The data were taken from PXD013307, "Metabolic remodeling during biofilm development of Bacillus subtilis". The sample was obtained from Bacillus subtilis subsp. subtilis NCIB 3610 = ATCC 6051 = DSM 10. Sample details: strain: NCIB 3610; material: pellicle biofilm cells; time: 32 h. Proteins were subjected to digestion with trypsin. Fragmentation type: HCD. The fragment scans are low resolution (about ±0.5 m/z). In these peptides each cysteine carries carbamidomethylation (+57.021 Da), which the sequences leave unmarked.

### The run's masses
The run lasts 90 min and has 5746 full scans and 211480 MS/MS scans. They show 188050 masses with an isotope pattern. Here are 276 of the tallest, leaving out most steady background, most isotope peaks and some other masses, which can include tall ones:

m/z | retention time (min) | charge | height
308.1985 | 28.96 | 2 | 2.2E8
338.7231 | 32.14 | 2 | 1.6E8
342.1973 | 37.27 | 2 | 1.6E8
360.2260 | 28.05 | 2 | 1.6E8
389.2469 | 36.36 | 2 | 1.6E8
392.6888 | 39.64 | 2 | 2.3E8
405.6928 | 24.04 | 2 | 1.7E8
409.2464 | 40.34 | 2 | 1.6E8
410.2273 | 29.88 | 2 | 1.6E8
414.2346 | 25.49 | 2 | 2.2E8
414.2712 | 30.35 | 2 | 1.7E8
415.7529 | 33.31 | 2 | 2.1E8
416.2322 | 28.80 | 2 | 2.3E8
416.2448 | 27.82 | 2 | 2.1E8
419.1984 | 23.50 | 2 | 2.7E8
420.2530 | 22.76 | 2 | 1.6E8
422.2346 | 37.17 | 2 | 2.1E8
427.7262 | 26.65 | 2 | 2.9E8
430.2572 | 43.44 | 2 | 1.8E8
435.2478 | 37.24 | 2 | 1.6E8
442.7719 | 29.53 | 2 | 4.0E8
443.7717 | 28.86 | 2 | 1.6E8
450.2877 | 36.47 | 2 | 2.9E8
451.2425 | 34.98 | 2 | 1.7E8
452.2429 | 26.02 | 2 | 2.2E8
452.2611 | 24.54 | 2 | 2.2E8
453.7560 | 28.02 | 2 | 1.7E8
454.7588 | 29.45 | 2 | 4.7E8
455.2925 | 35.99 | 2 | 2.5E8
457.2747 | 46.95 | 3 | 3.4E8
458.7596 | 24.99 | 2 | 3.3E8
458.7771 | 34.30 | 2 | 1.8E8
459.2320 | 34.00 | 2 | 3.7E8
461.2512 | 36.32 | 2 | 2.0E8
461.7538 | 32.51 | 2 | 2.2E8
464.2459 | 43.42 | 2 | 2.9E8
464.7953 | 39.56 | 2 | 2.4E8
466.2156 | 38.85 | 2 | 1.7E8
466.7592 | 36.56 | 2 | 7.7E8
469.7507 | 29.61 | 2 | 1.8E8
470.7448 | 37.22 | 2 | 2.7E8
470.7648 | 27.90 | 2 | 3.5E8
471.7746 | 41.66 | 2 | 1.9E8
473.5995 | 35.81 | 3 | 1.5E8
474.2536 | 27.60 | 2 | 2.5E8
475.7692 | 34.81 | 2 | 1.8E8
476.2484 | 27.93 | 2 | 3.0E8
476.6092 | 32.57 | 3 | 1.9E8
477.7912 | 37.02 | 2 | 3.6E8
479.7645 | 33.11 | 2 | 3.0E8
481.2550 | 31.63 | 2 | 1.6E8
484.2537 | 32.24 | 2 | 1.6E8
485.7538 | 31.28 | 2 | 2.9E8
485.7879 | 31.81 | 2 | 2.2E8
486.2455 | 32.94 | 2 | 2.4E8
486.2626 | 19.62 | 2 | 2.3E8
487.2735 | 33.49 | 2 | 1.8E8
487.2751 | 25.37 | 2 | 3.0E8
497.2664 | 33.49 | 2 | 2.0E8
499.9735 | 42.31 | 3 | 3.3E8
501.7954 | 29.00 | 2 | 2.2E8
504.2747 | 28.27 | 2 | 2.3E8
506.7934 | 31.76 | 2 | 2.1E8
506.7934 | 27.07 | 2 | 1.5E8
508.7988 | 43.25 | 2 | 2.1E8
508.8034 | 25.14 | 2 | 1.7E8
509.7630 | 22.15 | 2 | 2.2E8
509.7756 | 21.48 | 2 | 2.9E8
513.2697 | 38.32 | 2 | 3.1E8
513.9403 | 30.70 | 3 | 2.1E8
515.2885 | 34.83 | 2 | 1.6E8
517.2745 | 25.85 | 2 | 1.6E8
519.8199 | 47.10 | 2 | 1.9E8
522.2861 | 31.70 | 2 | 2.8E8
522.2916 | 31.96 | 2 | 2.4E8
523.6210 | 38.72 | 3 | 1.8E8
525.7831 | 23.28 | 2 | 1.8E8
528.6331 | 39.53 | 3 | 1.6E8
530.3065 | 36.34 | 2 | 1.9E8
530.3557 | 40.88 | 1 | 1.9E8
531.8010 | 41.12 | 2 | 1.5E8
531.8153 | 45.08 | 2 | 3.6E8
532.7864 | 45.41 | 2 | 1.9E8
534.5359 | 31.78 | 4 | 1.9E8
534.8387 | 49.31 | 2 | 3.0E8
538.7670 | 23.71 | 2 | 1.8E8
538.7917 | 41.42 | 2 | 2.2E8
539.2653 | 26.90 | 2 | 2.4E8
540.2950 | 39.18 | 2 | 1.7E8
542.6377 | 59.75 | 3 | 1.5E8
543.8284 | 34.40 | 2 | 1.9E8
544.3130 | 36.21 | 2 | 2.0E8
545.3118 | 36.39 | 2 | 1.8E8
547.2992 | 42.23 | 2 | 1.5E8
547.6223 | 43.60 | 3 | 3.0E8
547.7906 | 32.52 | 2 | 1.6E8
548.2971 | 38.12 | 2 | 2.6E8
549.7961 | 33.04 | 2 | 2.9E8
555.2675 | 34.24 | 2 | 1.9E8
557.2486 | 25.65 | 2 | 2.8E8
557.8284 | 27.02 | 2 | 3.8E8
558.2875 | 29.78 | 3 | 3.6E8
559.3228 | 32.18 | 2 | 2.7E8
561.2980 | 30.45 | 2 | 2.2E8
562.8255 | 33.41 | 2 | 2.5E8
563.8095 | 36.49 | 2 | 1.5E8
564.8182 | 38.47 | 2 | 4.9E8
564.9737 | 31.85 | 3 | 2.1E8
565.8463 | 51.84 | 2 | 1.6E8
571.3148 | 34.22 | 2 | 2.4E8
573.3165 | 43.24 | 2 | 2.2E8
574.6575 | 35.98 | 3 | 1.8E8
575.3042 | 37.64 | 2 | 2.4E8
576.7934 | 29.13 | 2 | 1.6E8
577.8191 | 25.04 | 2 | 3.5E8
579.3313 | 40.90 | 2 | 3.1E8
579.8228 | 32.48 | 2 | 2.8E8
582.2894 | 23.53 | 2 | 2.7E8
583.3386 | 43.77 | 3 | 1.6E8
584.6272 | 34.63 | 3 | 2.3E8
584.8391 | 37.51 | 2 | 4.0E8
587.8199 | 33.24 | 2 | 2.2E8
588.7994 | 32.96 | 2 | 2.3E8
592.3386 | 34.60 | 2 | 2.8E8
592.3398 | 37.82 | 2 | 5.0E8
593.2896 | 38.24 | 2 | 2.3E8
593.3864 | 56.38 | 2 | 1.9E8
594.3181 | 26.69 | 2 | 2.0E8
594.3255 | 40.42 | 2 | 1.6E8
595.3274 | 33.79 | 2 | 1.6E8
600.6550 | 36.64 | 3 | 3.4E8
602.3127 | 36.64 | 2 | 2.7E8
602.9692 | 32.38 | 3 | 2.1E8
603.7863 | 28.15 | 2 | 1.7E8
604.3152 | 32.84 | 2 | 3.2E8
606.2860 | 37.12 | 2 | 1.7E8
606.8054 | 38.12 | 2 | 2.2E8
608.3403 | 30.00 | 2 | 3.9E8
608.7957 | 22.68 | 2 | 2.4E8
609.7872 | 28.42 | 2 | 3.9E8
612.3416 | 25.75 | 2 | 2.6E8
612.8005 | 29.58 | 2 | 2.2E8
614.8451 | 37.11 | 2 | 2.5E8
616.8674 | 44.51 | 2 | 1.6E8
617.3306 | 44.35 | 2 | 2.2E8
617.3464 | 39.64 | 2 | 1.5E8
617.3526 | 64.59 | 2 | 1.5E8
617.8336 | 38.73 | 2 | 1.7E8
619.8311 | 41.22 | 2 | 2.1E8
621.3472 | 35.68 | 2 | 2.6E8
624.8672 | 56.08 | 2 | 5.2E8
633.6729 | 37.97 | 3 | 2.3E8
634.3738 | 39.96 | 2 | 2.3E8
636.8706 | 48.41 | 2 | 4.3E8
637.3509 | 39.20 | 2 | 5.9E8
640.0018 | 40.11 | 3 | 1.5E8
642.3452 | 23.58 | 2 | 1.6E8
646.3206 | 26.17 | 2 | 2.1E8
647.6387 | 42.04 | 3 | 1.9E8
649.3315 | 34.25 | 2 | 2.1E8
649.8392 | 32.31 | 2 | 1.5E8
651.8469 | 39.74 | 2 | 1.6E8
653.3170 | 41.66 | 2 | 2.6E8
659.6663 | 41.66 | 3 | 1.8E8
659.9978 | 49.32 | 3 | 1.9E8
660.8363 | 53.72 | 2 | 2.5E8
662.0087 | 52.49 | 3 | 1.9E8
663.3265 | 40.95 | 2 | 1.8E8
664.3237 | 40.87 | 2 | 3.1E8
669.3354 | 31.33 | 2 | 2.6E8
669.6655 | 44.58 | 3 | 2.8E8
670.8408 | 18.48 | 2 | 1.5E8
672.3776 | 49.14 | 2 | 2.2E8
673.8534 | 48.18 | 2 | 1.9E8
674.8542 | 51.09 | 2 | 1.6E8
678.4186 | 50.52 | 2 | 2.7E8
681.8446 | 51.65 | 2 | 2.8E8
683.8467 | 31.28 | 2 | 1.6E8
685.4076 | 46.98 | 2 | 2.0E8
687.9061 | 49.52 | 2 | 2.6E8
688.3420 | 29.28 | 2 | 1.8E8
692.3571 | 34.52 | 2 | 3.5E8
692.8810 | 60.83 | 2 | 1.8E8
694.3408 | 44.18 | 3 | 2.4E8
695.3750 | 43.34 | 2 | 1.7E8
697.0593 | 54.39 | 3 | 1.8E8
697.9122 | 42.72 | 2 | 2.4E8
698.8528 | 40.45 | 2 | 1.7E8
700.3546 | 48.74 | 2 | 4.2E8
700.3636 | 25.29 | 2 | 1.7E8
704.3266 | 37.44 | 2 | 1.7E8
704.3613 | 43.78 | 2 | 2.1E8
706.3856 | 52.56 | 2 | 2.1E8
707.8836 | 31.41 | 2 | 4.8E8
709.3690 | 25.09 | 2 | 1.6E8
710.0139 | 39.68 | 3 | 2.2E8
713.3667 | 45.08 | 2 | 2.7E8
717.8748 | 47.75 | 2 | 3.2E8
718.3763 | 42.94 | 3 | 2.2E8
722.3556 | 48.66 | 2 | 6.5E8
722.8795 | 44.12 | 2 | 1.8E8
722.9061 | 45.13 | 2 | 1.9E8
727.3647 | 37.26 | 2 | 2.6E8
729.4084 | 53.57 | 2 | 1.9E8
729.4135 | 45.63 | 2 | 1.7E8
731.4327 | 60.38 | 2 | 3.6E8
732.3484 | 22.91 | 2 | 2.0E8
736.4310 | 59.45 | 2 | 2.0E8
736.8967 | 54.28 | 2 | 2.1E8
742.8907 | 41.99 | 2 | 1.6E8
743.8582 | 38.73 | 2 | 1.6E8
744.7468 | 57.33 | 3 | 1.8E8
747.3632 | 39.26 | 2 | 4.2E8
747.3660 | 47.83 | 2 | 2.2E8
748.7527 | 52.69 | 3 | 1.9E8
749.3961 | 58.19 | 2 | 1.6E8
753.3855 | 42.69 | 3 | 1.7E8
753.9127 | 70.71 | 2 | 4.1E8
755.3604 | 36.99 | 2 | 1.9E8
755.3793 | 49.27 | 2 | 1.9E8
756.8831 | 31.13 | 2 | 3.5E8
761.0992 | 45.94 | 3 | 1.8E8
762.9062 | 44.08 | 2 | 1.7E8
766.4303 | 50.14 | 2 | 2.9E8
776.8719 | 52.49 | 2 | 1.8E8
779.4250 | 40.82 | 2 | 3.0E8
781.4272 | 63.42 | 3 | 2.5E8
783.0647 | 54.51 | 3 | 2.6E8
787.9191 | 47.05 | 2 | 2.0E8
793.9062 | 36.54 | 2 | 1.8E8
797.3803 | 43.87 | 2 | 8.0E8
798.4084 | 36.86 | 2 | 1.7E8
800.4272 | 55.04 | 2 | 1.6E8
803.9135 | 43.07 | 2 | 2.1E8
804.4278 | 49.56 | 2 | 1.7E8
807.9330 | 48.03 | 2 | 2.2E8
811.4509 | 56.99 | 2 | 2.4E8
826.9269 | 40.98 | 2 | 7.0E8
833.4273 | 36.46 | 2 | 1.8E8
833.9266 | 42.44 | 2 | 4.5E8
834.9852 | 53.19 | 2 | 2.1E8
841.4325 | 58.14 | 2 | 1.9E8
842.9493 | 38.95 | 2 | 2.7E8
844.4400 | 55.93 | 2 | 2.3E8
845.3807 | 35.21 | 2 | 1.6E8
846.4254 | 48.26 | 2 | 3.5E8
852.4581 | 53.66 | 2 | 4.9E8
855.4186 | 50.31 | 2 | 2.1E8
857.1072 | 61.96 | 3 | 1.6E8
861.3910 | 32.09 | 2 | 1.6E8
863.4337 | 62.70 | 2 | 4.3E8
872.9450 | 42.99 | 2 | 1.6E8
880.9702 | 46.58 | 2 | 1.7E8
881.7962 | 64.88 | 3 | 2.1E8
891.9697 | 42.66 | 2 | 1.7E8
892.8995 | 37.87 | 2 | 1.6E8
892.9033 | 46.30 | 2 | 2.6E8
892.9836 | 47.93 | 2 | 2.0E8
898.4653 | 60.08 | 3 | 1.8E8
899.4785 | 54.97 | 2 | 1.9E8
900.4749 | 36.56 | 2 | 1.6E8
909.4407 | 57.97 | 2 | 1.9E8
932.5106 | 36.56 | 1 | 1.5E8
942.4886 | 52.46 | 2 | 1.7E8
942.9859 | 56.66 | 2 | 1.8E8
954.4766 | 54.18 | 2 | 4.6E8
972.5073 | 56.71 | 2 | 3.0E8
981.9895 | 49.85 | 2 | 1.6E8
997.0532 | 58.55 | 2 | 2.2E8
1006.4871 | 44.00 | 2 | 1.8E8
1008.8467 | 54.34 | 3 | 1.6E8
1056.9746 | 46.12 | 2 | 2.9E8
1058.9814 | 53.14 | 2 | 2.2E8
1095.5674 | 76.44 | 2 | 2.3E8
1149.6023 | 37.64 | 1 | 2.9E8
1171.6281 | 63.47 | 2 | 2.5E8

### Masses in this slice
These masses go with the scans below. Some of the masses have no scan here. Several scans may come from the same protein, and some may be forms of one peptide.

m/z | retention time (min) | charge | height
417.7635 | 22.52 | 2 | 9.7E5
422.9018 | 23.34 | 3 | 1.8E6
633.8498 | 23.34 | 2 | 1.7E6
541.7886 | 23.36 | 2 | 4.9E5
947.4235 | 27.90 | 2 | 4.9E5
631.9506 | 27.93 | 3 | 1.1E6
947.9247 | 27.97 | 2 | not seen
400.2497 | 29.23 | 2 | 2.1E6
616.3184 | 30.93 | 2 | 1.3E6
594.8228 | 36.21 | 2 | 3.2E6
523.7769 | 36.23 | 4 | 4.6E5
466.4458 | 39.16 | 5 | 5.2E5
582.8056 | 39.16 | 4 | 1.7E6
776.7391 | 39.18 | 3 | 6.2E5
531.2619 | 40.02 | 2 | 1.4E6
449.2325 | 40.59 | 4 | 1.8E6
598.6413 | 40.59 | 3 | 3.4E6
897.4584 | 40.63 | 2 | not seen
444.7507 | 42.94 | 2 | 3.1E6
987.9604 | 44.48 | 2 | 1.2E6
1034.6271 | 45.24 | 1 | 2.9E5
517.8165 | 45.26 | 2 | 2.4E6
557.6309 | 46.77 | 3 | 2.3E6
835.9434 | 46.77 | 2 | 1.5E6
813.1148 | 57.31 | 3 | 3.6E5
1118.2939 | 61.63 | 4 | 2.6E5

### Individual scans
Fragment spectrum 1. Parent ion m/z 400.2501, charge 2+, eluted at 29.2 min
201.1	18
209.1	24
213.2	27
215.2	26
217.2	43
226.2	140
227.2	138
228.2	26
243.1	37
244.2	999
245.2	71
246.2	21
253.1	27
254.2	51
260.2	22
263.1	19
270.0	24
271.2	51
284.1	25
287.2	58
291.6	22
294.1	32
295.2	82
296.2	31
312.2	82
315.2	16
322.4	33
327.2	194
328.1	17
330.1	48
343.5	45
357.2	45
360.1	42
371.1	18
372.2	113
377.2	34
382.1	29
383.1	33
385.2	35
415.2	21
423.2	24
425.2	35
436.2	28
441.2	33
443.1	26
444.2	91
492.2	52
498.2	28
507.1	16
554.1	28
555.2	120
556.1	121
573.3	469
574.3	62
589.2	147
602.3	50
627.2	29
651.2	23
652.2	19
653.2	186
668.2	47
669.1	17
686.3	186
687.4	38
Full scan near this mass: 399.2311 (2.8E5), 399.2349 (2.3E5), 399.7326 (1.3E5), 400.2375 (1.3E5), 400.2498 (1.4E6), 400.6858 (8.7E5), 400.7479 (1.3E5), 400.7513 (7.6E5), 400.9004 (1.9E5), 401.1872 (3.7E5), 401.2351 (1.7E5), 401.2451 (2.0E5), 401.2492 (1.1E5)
Best match: LIESIPK, probability 0.99
Fragment annotation: b2-H2O 209.1, y2-H2O 226.2, y2 244.2, y3 357.2, b4-H2O 425.2, b4 443.1, y4 444.2, y5-H2O 555.2, b5 556.1, y5 573.3, y5+i 574.3, b6 653.2, y6 686.3, y6+i 687.4

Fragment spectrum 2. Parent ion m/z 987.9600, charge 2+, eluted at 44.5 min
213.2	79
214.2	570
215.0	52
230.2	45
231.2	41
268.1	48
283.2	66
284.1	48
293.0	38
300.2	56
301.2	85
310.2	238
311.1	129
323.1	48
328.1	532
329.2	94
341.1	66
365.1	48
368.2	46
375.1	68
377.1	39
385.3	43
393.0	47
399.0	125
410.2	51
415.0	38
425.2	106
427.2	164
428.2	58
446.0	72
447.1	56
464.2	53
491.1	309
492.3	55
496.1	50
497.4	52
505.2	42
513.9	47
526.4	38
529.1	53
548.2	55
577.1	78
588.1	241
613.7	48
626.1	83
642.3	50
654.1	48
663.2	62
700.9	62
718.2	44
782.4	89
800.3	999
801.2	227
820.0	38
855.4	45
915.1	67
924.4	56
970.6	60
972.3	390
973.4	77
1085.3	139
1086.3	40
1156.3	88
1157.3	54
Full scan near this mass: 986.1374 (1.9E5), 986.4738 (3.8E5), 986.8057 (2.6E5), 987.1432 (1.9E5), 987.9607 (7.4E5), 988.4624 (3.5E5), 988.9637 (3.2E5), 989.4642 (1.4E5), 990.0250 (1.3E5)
Best match: NVNVSGFTAIGDPDYDYK, probability 0.99
Fragment annotation: b2 214.2, y2-NH3 293.0, a3 300.2, y2 or b3-H2O 310.2, b3 328.1, a4 399.0, b4-NH3 410.2, y3 425.2, b4 427.2, b4+i 428.2, b5-H2O 496.1, y4 588.1, b7 718.2, y6-H2O 782.4, y6 800.3, y6+i 801.2, y8 972.3, y8+i 973.4, y9 1085.3, y9+i 1086.3, y10 1156.3, y10+i 1157.3

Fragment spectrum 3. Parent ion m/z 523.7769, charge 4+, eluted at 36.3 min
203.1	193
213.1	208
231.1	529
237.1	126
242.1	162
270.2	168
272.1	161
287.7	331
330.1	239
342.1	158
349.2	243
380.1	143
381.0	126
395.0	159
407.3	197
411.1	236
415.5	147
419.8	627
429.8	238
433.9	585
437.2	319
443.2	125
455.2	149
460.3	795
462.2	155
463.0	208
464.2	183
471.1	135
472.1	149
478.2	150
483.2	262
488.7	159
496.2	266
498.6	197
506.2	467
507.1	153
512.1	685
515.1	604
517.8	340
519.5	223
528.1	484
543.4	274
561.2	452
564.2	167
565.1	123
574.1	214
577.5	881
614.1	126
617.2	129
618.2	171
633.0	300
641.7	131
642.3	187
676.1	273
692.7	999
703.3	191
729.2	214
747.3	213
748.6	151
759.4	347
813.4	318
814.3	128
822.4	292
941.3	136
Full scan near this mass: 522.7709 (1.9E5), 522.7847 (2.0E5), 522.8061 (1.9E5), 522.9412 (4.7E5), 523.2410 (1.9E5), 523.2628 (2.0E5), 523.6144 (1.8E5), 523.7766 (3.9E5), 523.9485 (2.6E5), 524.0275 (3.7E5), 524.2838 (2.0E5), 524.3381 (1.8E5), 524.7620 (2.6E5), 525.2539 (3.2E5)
Best match: AARDEWHVVGLVGQHYVR, probability 0.99
Fragment annotation: b5²⁺ 272.1, y4²⁺ 287.7, b7²⁺ 433.9, y3 437.2, b8²⁺ 483.2, y9²⁺ 515.1, y13³⁺ 517.8, precursor-H2O⁴⁺ 519.5, b5 543.4, b10²⁺ 561.2, y11²⁺ 614.1, b11²⁺ 618.2, b6 729.2, y6 759.4

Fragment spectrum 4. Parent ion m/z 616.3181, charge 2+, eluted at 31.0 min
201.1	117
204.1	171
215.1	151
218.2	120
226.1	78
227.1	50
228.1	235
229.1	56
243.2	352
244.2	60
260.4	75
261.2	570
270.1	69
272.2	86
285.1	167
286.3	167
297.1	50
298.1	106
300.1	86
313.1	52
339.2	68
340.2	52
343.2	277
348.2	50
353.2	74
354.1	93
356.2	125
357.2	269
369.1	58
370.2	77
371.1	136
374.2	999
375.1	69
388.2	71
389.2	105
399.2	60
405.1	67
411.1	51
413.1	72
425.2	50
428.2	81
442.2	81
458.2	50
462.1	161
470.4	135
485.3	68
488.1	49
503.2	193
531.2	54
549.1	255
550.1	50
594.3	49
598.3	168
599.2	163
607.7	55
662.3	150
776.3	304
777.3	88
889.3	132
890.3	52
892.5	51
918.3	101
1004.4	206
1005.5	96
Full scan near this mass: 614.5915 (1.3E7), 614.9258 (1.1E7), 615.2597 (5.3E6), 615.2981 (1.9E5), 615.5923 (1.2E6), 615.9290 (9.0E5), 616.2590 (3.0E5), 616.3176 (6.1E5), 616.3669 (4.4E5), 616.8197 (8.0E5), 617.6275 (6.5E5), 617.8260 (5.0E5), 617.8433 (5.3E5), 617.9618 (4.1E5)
Best match: AGVDINLSGGSNK, probability 0.99
Fragment annotation: b3 228.1, y2-H2O 243.2, y2 261.2, b4 343.2, y3 348.2, y4 405.1, a5 428.2, y5 462.1, y6-H2O 531.2, y6 549.1, y6+i 550.1, y7 662.3, y8 776.3, y8+i 777.3, y9 889.3, y9+i 890.3, y10 1004.4, y10+i 1005.5

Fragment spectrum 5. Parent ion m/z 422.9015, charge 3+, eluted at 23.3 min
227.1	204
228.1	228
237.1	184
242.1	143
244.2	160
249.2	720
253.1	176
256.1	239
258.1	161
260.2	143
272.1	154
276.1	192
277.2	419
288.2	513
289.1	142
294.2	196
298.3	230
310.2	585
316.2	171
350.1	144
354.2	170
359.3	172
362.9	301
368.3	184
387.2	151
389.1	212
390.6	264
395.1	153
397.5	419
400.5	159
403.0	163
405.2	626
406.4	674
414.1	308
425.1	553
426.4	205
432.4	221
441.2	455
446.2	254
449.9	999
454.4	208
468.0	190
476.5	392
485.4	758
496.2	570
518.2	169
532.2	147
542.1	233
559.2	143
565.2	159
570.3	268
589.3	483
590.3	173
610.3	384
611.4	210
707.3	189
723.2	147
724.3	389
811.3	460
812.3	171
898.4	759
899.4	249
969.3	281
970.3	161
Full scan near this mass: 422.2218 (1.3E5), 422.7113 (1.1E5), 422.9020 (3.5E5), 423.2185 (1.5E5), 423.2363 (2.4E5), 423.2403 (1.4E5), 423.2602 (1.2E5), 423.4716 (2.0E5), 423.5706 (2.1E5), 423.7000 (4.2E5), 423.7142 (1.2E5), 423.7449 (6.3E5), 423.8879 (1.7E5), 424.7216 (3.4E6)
Best match: ALIASSNNAHIR, probability 0.99
Fragment annotation: b6²⁺ 272.1, y2 288.2, b3 298.3, y6²⁺ 362.9, y7²⁺ 406.4, y3 425.1, y8²⁺ 449.9, y9²⁺ 485.4, y4 496.2, y5 610.3, y6-NH3 707.3, y6 724.3, y7 811.3, y7+i 812.3, y8 898.4, y8+i 899.4, y9 969.3, y9+i 970.3

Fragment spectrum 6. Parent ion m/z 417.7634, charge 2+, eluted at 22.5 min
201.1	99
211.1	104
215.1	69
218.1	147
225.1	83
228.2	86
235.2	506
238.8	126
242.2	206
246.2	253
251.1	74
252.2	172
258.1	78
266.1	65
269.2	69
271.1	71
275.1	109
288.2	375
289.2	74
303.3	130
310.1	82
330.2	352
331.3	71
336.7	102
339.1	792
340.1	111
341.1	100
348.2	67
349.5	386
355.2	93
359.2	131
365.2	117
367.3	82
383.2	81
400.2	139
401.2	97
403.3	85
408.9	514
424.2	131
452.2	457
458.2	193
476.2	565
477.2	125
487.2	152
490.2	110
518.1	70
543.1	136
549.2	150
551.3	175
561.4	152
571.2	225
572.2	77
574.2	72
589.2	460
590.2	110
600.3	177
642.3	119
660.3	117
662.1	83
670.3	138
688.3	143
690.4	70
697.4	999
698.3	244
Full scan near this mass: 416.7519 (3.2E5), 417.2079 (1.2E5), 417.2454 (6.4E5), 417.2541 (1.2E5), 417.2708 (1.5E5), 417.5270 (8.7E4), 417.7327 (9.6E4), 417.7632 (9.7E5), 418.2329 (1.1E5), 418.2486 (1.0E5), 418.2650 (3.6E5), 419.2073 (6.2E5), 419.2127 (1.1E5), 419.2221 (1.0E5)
Best match: HPLQIVK, probability 0.99
Fragment annotation: b2 235.2, y2 246.2, b3 348.2, y6²⁺ 349.5, y3 359.2, precursor-H2O²⁺ 408.9, b4-H2O 458.2, b4 476.2, b4+i 477.2, y4 487.2, b5-H2O 571.2, b5 589.2, b5+i 590.2, y5 600.3, b6-H2O 670.3, b6 688.3, y6 697.4, y6+i 698.3

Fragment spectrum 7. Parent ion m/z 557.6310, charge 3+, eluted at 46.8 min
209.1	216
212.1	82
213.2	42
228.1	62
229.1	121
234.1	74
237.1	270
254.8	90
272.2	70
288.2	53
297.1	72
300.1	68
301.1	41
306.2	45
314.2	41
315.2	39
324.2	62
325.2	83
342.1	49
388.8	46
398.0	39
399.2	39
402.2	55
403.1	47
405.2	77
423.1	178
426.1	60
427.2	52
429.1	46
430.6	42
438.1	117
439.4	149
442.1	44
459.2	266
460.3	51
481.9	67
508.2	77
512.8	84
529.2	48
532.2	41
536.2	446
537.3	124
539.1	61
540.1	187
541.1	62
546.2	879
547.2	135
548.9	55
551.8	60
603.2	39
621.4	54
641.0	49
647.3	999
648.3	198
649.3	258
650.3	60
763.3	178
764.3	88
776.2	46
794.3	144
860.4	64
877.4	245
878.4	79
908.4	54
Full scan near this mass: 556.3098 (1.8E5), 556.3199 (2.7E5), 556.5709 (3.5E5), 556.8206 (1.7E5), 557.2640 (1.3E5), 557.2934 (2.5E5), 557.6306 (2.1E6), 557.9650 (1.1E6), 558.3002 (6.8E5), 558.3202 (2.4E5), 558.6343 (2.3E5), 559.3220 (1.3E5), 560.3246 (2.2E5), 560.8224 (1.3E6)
Best match: HVWLLNNFTSGNIR, probability 0.99
Fragment annotation: a2 209.1, b3²⁺ 212.1, b2 237.1, y2 288.2, b5²⁺ 325.2, y3 402.2, b3 423.1, b7²⁺ 439.4, y4-NH3 442.1, y4 459.2, y4+i 460.3, b8²⁺ 512.8, y5-NH3 529.2, b4 536.2, b4+i 537.3, y5 546.2, y5+i 547.2, y6 647.3, y6+i 648.3, b5 649.3, b5+i 650.3, b6 763.3, b6+i 764.3, y7 794.3, b7-NH3 860.4, b7 877.4, b7+i 878.4, y8 908.4

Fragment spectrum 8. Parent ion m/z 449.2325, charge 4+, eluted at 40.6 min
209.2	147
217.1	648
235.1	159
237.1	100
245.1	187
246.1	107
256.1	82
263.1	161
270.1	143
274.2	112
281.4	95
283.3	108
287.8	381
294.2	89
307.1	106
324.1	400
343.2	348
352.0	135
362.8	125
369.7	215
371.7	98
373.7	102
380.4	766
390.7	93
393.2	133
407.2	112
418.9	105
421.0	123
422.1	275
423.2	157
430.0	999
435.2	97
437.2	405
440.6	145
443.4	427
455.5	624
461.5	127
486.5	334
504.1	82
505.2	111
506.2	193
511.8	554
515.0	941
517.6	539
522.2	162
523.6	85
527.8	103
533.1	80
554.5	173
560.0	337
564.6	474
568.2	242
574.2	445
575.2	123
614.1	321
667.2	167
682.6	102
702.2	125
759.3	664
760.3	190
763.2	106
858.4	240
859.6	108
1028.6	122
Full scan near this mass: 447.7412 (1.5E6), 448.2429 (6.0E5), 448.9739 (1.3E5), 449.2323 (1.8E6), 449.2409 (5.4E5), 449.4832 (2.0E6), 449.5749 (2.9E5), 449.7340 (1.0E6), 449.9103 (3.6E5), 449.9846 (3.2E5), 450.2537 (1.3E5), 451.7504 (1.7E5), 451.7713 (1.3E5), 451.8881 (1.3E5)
Compared with scan 3, the neutral mass is about 298.18 Da lighter. Shared peaks include scan 3's y3, y4²⁺, y6, y9²⁺, y11²⁺ and y13³⁺. Shifted by that mass: that scan's b5 to 245.1 (b2 here).
Best match: DEWHVVGLVGQHYVR, probability 0.99
Fragment annotation: a2 217.1, b2 245.1, y2-H2O 256.1, y2 274.2, y4²⁺ 287.8, y6²⁺ 380.4, y7²⁺ 430.0, y3 437.2, y12³⁺ 455.5, y8²⁺ 486.5, y9²⁺ 515.0, y13³⁺ 517.6, y10²⁺ 564.6, b4 568.2, y4 574.2, y4+i 575.2, y11²⁺ 614.1, b5 667.2, y12²⁺ 682.6, y5 702.2, y6 759.3, y6+i 760.3, y7 858.4, y9 1028.6

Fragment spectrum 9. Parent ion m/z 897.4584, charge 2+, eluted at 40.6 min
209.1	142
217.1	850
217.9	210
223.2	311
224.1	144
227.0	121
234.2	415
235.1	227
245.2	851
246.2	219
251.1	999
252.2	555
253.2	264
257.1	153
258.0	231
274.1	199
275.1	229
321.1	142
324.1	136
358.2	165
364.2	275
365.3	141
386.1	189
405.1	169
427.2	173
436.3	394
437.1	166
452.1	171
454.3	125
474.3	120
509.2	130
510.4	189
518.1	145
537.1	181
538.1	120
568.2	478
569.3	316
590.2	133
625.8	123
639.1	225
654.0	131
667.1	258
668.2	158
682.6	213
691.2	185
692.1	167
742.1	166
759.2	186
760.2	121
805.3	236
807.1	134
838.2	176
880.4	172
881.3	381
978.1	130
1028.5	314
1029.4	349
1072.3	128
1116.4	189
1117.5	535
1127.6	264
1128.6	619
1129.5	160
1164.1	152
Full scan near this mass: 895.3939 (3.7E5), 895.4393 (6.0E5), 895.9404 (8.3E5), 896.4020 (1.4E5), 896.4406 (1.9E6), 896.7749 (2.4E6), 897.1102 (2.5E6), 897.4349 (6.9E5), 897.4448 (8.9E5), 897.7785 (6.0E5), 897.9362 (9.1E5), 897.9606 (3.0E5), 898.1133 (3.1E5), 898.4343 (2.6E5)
Same neutral mass as scan 8, in a different charge state and at about the same time. Shared peaks include that scan's b2, b4, b5, y2, y3, y6 and y9.
Best match: DEWHVVGLVGQHYVR, probability 0.99
Fragment annotation: a2 217.1, b2-H2O 227.0, b2 245.2, y2-NH3 257.1, y2 274.1, y3 437.1, b4 568.2, b5 667.1, y6 759.2, b7-H2O 805.3, y9 1028.5, y10 1127.6

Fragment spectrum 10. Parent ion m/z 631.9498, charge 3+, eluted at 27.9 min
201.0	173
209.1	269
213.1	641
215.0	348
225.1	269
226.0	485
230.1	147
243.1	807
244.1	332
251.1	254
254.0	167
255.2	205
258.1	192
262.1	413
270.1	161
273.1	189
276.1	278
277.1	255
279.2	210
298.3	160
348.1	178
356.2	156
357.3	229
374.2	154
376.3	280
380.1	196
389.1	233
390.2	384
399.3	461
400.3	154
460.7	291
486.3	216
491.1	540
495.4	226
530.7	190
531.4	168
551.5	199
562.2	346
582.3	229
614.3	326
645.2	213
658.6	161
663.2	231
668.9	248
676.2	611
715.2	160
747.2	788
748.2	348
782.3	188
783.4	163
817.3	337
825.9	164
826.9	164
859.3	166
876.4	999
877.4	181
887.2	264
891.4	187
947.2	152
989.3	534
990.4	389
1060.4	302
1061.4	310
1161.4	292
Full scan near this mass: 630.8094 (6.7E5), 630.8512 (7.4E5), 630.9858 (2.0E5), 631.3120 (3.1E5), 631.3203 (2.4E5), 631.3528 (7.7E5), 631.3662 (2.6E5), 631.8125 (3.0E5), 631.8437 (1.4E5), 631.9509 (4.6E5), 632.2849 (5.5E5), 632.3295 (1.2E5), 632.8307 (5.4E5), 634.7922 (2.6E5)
Best match: QNPDYDTALEANYHSR, probability 0.99
Fragment annotation: a2 215.0, b2-H2O 225.1, b2 243.1, y2 262.1, y6²⁺ 374.2, y3 399.3, y3+i 400.3, y8²⁺ 495.4, y9²⁺ 530.7, y14³⁺ 551.5, y4 562.2, y5 676.2, b6-H2O 715.2, y6 747.2, y14²⁺ 826.9, y7-NH3 859.3, y7 876.4, y7+i 877.4, y8 989.3, y8+i 990.4, y9 1060.4, y10 1161.4

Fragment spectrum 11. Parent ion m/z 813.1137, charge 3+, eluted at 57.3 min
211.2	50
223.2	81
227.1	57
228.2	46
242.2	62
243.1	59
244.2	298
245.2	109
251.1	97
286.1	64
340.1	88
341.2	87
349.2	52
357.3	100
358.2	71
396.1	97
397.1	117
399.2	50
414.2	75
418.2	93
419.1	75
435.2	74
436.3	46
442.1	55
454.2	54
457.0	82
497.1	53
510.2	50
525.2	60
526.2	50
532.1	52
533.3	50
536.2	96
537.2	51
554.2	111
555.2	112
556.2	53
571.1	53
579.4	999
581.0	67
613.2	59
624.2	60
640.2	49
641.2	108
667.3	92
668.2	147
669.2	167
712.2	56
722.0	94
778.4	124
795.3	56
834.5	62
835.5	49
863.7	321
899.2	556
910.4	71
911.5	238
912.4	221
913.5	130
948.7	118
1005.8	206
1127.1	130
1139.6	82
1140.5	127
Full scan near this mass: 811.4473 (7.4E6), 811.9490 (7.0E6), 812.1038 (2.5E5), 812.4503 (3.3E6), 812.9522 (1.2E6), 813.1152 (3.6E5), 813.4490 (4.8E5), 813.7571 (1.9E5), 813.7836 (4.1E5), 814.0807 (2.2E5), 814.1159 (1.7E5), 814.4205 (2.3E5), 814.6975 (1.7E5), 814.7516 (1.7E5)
Best match: ALGDANVAGIIVADPLIIETCRR, probability 0.99
Fragment annotation: b3 242.2, b4 357.3, b6-NH3 525.2, y9²⁺ 579.4, b7-NH3 624.2, b7 641.2, y12²⁺ 722.0, y13²⁺ 778.4, y6 834.5, y15²⁺ 863.7, y16²⁺ 899.2, y17²⁺ 948.7, y18²⁺ 1005.8, y21²⁺ 1127.1, y9-H2O 1139.6, y9-NH3 1140.5

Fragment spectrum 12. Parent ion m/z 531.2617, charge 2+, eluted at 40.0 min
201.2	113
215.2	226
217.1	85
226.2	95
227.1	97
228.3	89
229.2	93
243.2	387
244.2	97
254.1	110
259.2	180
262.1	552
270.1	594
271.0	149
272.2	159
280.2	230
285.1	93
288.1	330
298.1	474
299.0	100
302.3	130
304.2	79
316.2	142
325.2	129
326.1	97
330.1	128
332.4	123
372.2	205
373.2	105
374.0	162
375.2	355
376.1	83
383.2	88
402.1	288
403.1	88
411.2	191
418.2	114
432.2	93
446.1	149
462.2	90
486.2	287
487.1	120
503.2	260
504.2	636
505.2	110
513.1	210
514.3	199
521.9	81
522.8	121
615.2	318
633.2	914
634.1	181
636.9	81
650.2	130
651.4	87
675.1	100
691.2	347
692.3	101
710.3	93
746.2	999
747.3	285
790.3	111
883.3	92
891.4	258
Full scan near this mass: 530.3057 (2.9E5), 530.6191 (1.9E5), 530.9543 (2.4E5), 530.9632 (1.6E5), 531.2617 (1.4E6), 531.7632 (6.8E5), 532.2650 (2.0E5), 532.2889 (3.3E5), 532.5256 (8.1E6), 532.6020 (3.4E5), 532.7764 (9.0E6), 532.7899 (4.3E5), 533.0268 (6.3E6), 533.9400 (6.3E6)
Best match: EWLEELDK, probability 0.90
Fragment annotation: y2 262.1, a2 288.1, b2-H2O 298.1, b2 316.2, y3 375.2, y3+i 376.1, b3-H2O 411.2, y4-H2O 486.2, y4 504.2, y4+i 505.2, y5 633.2, y5+i 634.1, y6 746.2, y6+i 747.3

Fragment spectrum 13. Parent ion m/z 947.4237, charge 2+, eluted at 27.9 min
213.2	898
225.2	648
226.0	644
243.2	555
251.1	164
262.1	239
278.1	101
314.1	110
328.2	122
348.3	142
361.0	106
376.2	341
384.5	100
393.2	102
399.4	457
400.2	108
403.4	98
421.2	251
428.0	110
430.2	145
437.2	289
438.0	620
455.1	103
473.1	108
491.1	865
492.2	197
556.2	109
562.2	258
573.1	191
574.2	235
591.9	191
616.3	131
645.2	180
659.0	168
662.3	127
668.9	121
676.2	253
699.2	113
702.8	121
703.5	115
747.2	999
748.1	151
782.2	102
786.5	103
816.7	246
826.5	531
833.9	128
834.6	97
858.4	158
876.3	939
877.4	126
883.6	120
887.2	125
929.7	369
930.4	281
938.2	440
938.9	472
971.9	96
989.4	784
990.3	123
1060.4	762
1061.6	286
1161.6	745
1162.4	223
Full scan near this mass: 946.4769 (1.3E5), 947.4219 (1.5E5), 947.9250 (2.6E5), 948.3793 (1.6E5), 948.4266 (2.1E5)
The same neutral mass as scan 10, in a different charge state and at about the same time. Shared peaks include scan 10's y4, y5, y6, y7, y8, y9, y10 and y14²⁺.
Best match: QNPDYDTALEANYHSR, probability 0.99
Fragment annotation: b2 243.2, y2 262.1, y3 399.4, y3+i 400.2, b4-H2O 437.2, b4-NH3 438.0, b4 455.1, y4 562.2, y5 676.2, y6 747.2, y6+i 748.1, y14²⁺ 826.5, y7-H2O 858.4, y7 876.3, y7+i 877.4, y15²⁺ 883.6, b8-H2O 887.2, precursor-H2O²⁺ 938.2, y8 989.4, y8+i 990.3, y9 1060.4, y9+i 1061.6, y10 1161.6

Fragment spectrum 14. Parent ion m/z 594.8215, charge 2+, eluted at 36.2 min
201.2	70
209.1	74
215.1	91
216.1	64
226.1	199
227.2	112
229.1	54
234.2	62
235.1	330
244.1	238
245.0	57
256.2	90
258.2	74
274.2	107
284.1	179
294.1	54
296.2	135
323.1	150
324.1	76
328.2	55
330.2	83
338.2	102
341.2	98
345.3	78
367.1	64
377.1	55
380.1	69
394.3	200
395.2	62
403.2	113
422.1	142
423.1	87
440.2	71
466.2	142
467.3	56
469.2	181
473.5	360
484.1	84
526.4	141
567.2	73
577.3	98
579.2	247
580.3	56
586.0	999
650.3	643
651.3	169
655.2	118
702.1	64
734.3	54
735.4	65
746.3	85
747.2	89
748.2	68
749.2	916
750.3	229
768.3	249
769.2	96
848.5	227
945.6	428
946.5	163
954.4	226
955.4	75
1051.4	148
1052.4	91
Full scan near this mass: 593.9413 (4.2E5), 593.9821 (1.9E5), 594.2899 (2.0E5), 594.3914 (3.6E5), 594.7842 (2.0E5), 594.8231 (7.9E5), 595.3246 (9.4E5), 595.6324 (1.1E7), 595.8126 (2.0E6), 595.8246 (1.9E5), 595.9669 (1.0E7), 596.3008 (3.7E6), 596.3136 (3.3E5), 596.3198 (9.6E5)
Best match: ENPVVALQYR, probability 0.99
Fragment annotation: b2-H2O 226.1, b2 244.1, b3-H2O 323.1, y2 338.2, b3 341.2, b4-H2O 422.1, b4 440.2, y3 466.2, y3+i 467.3, y8²⁺ 473.5, y4 579.2, y4+i 580.3, precursor-H2O²⁺ 586.0, y5 650.3, y5+i 651.3, y6 749.2, y6+i 750.3, y7 848.5, y8 945.6, y8+i 946.5

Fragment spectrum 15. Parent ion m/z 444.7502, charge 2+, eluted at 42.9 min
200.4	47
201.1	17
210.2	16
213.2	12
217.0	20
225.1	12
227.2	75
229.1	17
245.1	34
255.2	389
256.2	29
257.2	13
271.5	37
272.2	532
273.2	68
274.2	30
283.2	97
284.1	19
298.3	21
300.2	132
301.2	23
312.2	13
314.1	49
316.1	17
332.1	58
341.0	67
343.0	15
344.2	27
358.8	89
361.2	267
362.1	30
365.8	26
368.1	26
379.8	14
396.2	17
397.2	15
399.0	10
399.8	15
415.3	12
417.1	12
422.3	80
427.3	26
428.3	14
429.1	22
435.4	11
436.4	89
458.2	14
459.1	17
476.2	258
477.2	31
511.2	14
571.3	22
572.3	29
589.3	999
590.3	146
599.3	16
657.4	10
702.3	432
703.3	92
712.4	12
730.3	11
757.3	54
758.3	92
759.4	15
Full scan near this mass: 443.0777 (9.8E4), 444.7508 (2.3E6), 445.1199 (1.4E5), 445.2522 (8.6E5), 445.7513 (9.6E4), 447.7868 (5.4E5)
Best match: WLLDSVR, probability 0.99
Fragment annotation: a2 272.2, y2 274.2, b2 300.2, y3-NH3 344.2, y3 361.2, y3+i 362.1, y4 476.2, y4+i 477.2, y5-H2O 571.3, y5-NH3 572.3, y5 589.3, y5+i 590.3, y6 702.3, y6+i 703.3

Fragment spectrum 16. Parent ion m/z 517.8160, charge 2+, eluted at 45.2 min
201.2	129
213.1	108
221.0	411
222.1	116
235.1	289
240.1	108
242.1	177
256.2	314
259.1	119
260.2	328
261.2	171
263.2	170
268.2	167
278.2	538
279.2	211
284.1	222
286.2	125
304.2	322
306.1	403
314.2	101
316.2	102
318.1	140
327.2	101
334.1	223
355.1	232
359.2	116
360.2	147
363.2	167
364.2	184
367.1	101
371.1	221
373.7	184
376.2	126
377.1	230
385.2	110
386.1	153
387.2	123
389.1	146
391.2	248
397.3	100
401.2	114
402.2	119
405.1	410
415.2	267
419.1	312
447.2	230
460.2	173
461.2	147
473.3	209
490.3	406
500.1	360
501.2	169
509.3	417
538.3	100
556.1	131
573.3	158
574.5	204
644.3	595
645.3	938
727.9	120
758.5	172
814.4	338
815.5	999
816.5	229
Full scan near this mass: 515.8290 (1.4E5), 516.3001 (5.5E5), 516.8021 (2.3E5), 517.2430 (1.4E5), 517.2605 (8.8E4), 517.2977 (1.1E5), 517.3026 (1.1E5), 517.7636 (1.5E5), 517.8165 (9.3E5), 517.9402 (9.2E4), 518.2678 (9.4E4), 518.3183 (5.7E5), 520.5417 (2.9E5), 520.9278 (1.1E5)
Best match: GYGIALTVIK, probability 0.99
Fragment annotation: b2 221.0, y2-H2O 242.1, y2 260.2, b3 278.2, y3 359.2, a4 363.2, b4 391.2, y4 460.2, y5 573.3, y6 644.3, y8 814.4

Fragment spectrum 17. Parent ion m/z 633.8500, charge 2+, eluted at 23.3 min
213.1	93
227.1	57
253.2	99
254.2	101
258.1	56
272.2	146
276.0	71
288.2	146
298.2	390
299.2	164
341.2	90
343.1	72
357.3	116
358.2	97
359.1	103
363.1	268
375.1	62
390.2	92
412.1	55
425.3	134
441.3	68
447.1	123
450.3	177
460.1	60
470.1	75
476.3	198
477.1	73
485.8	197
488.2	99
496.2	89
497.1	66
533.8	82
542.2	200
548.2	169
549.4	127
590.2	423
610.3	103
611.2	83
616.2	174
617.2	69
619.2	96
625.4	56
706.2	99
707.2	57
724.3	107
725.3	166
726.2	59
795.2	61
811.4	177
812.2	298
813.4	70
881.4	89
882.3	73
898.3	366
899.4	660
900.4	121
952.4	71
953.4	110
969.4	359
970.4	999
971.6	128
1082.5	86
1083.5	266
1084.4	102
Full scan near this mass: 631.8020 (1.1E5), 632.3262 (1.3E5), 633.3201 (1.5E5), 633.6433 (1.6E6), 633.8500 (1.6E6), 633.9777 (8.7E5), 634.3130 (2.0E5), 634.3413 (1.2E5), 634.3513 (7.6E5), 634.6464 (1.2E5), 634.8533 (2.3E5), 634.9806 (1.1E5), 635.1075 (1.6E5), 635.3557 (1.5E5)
The same neutral mass as scan 5, at another charge and at about the same time. Recurring here: scan 5's y2, y3, y4, y5, y6, y7, y8 and y9.
Best match: ALIASSNNAHIR, probability 0.99
Fragment annotation: y2 288.2, b3 298.2, a4 341.2, y3 425.3, y4 496.2, y5 610.3, y6 724.3, y7 811.4, y8-NH3 881.4, y8 898.3, y9-NH3 952.4, y9 969.4, y10 1082.5

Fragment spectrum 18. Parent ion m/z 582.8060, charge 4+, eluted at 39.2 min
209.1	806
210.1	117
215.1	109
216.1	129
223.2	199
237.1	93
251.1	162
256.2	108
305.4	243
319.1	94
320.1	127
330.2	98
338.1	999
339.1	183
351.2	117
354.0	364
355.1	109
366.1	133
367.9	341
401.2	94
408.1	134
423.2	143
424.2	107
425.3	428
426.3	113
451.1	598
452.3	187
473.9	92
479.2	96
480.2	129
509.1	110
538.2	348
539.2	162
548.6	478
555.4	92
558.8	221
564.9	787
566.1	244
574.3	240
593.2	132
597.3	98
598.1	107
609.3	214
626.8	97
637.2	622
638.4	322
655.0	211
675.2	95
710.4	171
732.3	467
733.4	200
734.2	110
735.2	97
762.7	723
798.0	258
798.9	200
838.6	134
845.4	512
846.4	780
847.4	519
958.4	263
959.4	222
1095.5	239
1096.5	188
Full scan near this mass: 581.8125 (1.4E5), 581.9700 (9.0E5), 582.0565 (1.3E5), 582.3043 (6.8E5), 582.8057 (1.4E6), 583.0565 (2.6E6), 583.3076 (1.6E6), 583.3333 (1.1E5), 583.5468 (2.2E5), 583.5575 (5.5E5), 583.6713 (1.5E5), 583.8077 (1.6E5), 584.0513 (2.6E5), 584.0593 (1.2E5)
Best match: AHELWPASQNVHIIGHISYR, probability 0.99
Fragment annotation: b2 209.1, b5²⁺ 319.1, y2-H2O or b3-H2O 320.1, y2 or b3 338.1, b6²⁺ 367.9, y3-NH3 408.1, y7²⁺ or a4 423.2, y3 425.3, y3+i 426.3, b4 451.1, b4+i 452.3, y4 538.2, y4+i 539.2, b10-H2O²⁺ or y15-H2O³⁺ 558.8, y15³⁺ 564.9, y16³⁺ 626.8, b5 637.2, b5+i 638.4, y11²⁺ 655.0, y5 675.2, y6 732.3, y6+i 733.4, y13²⁺ 762.7, y14²⁺ 798.0, y7 845.4, y15²⁺ 846.4, y8 958.4, y9 1095.5, y9+i 1096.5

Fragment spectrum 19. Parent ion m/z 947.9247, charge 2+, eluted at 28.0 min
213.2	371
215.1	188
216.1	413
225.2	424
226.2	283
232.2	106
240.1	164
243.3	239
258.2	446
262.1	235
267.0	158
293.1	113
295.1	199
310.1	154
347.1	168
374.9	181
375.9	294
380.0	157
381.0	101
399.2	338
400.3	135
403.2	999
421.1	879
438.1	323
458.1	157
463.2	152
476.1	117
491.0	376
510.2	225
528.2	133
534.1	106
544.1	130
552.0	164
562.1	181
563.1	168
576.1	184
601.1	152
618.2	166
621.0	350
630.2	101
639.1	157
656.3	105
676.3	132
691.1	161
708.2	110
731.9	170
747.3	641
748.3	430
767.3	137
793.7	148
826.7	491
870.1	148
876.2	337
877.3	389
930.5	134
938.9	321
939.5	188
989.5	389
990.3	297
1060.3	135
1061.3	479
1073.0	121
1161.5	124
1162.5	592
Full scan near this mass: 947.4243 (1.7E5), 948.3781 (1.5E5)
Best match: QNPDYDTALEANYHSR selected as M+1, probability 0.98
Fragment annotation: a2 215.1, y2 262.1, y3 399.2, b4-NH3 438.1, b5-NH3 601.1, b5 618.2, y5 676.3, y6 747.3, y8 989.5, y8+i 990.3, y10 1161.5

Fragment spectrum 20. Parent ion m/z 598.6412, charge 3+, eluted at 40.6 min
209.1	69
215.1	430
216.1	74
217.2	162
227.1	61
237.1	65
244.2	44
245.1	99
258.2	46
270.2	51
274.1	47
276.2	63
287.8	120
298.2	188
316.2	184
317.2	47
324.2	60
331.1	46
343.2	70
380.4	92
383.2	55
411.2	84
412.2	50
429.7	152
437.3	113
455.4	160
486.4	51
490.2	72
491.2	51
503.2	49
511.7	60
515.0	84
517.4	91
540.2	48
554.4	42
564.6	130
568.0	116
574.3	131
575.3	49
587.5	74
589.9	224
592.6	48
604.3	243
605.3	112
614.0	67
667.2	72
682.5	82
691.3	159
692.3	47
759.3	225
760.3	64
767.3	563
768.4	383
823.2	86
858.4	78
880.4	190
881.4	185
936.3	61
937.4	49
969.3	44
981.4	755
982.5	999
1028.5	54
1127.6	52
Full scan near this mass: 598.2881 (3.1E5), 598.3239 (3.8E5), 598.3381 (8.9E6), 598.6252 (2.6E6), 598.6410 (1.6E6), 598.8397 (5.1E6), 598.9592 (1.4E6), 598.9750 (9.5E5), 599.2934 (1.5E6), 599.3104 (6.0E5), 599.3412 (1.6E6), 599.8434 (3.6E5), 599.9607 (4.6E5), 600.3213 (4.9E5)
Same neutral mass as scan 9, at another charge and at about the same time. Shared peaks include scan 9's b2, b4, b5, y2, y3, y6, y9 and y10.
Best match: DEWHVVGLVGQHYVR, probability 0.99
Fragment annotation: a2 217.2, b2-H2O 227.1, b2 245.1, y2 274.1, y4²⁺ 287.8, y6²⁺ 380.4, y7²⁺ 429.7, y3 437.3, y12³⁺ 455.4, y8²⁺ 486.4, y9²⁺ 515.0, y13³⁺ 517.4, y10²⁺ 564.6, b4 568.0, y4 574.3, y4+i 575.3, y11²⁺ 614.0, b5 667.2, y12²⁺ 682.5, y6 759.3, y6+i 760.3, b7 823.2, y7 858.4, b8 936.3, y9 1028.5, y10 1127.6

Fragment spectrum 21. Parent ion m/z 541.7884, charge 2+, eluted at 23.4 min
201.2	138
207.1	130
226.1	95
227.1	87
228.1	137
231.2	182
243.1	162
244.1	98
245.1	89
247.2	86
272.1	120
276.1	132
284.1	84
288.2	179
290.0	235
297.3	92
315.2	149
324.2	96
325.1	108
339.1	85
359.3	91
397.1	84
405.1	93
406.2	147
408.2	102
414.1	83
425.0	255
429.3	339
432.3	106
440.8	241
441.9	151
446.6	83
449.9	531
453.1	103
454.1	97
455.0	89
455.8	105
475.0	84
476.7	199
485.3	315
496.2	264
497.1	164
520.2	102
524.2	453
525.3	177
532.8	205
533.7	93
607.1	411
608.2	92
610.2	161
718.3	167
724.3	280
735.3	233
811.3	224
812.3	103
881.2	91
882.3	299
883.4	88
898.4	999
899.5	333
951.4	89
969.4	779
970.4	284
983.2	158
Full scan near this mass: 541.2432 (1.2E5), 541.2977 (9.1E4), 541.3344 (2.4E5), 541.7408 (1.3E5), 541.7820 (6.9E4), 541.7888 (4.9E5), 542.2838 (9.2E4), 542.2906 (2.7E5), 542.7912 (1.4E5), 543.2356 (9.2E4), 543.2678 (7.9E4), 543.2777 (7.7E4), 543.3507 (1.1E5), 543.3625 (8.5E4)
Relative to scan 5, the neutral mass is about 184.12 Da lighter. The two peak together, so the shorter may have broken off the longer in the ion source. Shared peaks include that scan's y5, y6, y7, y7²⁺, y8, y8²⁺, y9 and y9²⁺.
Best match: IASSNNAHIR, probability 0.99
Fragment annotation: b3 272.1, y2 288.2, y7²⁺ 406.2, y3-NH3 408.2, y8²⁺ 449.9, y9²⁺ 485.3, y4 496.2, precursor-H2O²⁺ 532.8, y5 610.2, y6 724.3, y7 811.3, y7+i 812.3, y8 898.4, y8+i 899.5, y9-H2O 951.4, y9 969.4, y9+i 970.4

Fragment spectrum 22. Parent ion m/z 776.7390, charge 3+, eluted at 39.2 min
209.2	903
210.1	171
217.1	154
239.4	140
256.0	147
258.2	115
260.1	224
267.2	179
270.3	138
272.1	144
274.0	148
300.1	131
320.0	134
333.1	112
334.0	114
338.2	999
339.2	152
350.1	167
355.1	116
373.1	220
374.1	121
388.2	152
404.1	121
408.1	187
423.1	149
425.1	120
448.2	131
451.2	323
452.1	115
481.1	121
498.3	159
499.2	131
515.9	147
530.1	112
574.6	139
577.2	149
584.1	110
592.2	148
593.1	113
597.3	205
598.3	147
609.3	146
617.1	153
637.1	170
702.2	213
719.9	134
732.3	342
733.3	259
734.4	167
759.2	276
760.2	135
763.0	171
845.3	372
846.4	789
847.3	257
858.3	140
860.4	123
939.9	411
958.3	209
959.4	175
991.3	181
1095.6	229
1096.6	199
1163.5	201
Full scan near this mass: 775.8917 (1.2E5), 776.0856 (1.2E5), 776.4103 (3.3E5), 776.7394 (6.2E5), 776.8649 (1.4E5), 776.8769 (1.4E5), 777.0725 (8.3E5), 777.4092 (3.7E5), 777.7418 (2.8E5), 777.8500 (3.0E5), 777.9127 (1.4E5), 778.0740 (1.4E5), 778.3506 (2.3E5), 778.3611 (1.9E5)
The same neutral mass as scan 18, at another charge and at about the same time. The peaks in common include that scan's b4, b5, y3, y6, y7, y8, y9 and y15²⁺.
Best match: AHELWPASQNVHIIGHISYR, probability 0.99
Fragment annotation: b2 209.2, b3-H2O or y2-H2O 320.0, y2 or b3 338.2, y3 425.1, b4 451.2, b4+i 452.1, b5 637.1, y6 732.3, y7 845.3, y15²⁺ 846.4, y16²⁺ 939.9, y8 958.3, y9 1095.6, y9+i 1096.6

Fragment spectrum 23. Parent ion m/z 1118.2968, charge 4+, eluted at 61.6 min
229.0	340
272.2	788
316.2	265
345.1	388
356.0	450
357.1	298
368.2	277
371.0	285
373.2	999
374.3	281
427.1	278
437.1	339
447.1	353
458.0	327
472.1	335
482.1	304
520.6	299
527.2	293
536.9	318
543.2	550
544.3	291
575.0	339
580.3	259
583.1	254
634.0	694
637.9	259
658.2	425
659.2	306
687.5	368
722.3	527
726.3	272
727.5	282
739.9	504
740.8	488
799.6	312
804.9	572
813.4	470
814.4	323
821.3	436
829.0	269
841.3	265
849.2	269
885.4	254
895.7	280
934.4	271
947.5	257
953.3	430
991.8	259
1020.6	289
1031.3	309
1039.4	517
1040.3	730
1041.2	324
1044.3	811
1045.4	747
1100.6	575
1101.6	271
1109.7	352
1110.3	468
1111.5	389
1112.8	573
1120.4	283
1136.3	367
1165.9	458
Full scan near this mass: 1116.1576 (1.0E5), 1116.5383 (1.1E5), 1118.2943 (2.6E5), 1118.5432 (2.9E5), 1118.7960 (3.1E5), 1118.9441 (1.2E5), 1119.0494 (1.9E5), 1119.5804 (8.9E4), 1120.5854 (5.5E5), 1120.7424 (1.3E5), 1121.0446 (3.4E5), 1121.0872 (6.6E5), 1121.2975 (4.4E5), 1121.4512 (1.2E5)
Best match: HIGHHQITDPESTTAYDVTLIDCSAVEPVFNSLYDAVTPR selected as M+1, probability 0.80; alternatively HIGHHQITDPESTTAYDVTLIDCSAVEPVFN(+0.98)SLYDAVTPR, probability 0.05; alternatively none of these, probability 0.15
Fragment annotation under the best match: y2 or y5²⁺ 272.2, y3 373.2, y3+i 374.3, b4-H2O 427.1, y4 472.1, b9²⁺ 520.6, y5 543.2, y6 658.2, b13²⁺ 727.5, b20³⁺ or y13²⁺ 739.9, b15²⁺ 813.4, y7 821.3, y8 934.4, b9 1039.4, b10 1136.3, b21²⁺ 1165.9

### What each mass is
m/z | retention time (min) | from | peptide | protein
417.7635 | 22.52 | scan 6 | HPLQIVK | trhP1
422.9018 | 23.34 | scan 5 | ALIASSNNAHIR | yobO
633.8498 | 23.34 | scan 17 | ALIASSNNAHIR | yobO
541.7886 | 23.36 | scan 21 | IASSNNAHIR | yobO
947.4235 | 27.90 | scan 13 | QNPDYDTALEANYHSR | yobO
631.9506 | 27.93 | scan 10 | QNPDYDTALEANYHSR | yobO
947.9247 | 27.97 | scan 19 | QNPDYDTALEANYHSR selected as M+1 | yobO
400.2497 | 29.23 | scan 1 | LIESIPK | trhP1
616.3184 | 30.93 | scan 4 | AGVDINLSGGSNK | yobO
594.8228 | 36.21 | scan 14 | ENPVVALQYR | yobO
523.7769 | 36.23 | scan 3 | AARDEWHVVGLVGQHYVR | yobO
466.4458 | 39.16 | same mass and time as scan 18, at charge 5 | AHELWPASQNVHIIGHISYR | yobO
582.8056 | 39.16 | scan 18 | AHELWPASQNVHIIGHISYR | yobO
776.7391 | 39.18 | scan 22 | AHELWPASQNVHIIGHISYR | yobO
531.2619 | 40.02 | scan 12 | EWLEELDK | trhP1
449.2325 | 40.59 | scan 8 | DEWHVVGLVGQHYVR | yobO
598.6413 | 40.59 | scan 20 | DEWHVVGLVGQHYVR | yobO
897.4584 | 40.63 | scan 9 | DEWHVVGLVGQHYVR | yobO
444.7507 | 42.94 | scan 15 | WLLDSVR | yobO
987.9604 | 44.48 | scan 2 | NVNVSGFTAIGDPDYDYK | yobO
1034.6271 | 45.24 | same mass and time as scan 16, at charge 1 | GYGIALTVIK | yobO
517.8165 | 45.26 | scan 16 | GYGIALTVIK | yobO
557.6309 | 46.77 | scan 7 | HVWLLNNFTSGNIR | yobO
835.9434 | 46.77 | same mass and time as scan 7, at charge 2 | HVWLLNNFTSGNIR | yobO
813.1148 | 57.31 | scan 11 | ALGDANVAGIIVADPLIIETCRR | trhP1
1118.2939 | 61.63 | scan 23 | HIGHHQITDPESTTAYDVTLIDCSAVEPVFNSLYDAVTPR selected as M+1 (uncertain) | yobO

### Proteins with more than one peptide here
- Scans 1, 6, 11 and 12: 4 peptides of tRNA hydroxylation protein P1 (trhP1, O32034). These scans cover residues 102-124, 248-254, 301-308 and 399-405 of its 422 residues.
- Scans 2, 3, 4, 5, 7, 8, 9, 10, 13, 14, 15, 16, 17, 18, 19, 20, 21, 22 and 23: 13 peptides of Putative phage-related protein YobO (yobO, O34433). These scans cover residues 296-309, 315-334, 343-382, 391-418, 435-447, 576-587, 618-624, 724-757 and 797-806 of its 806 residues.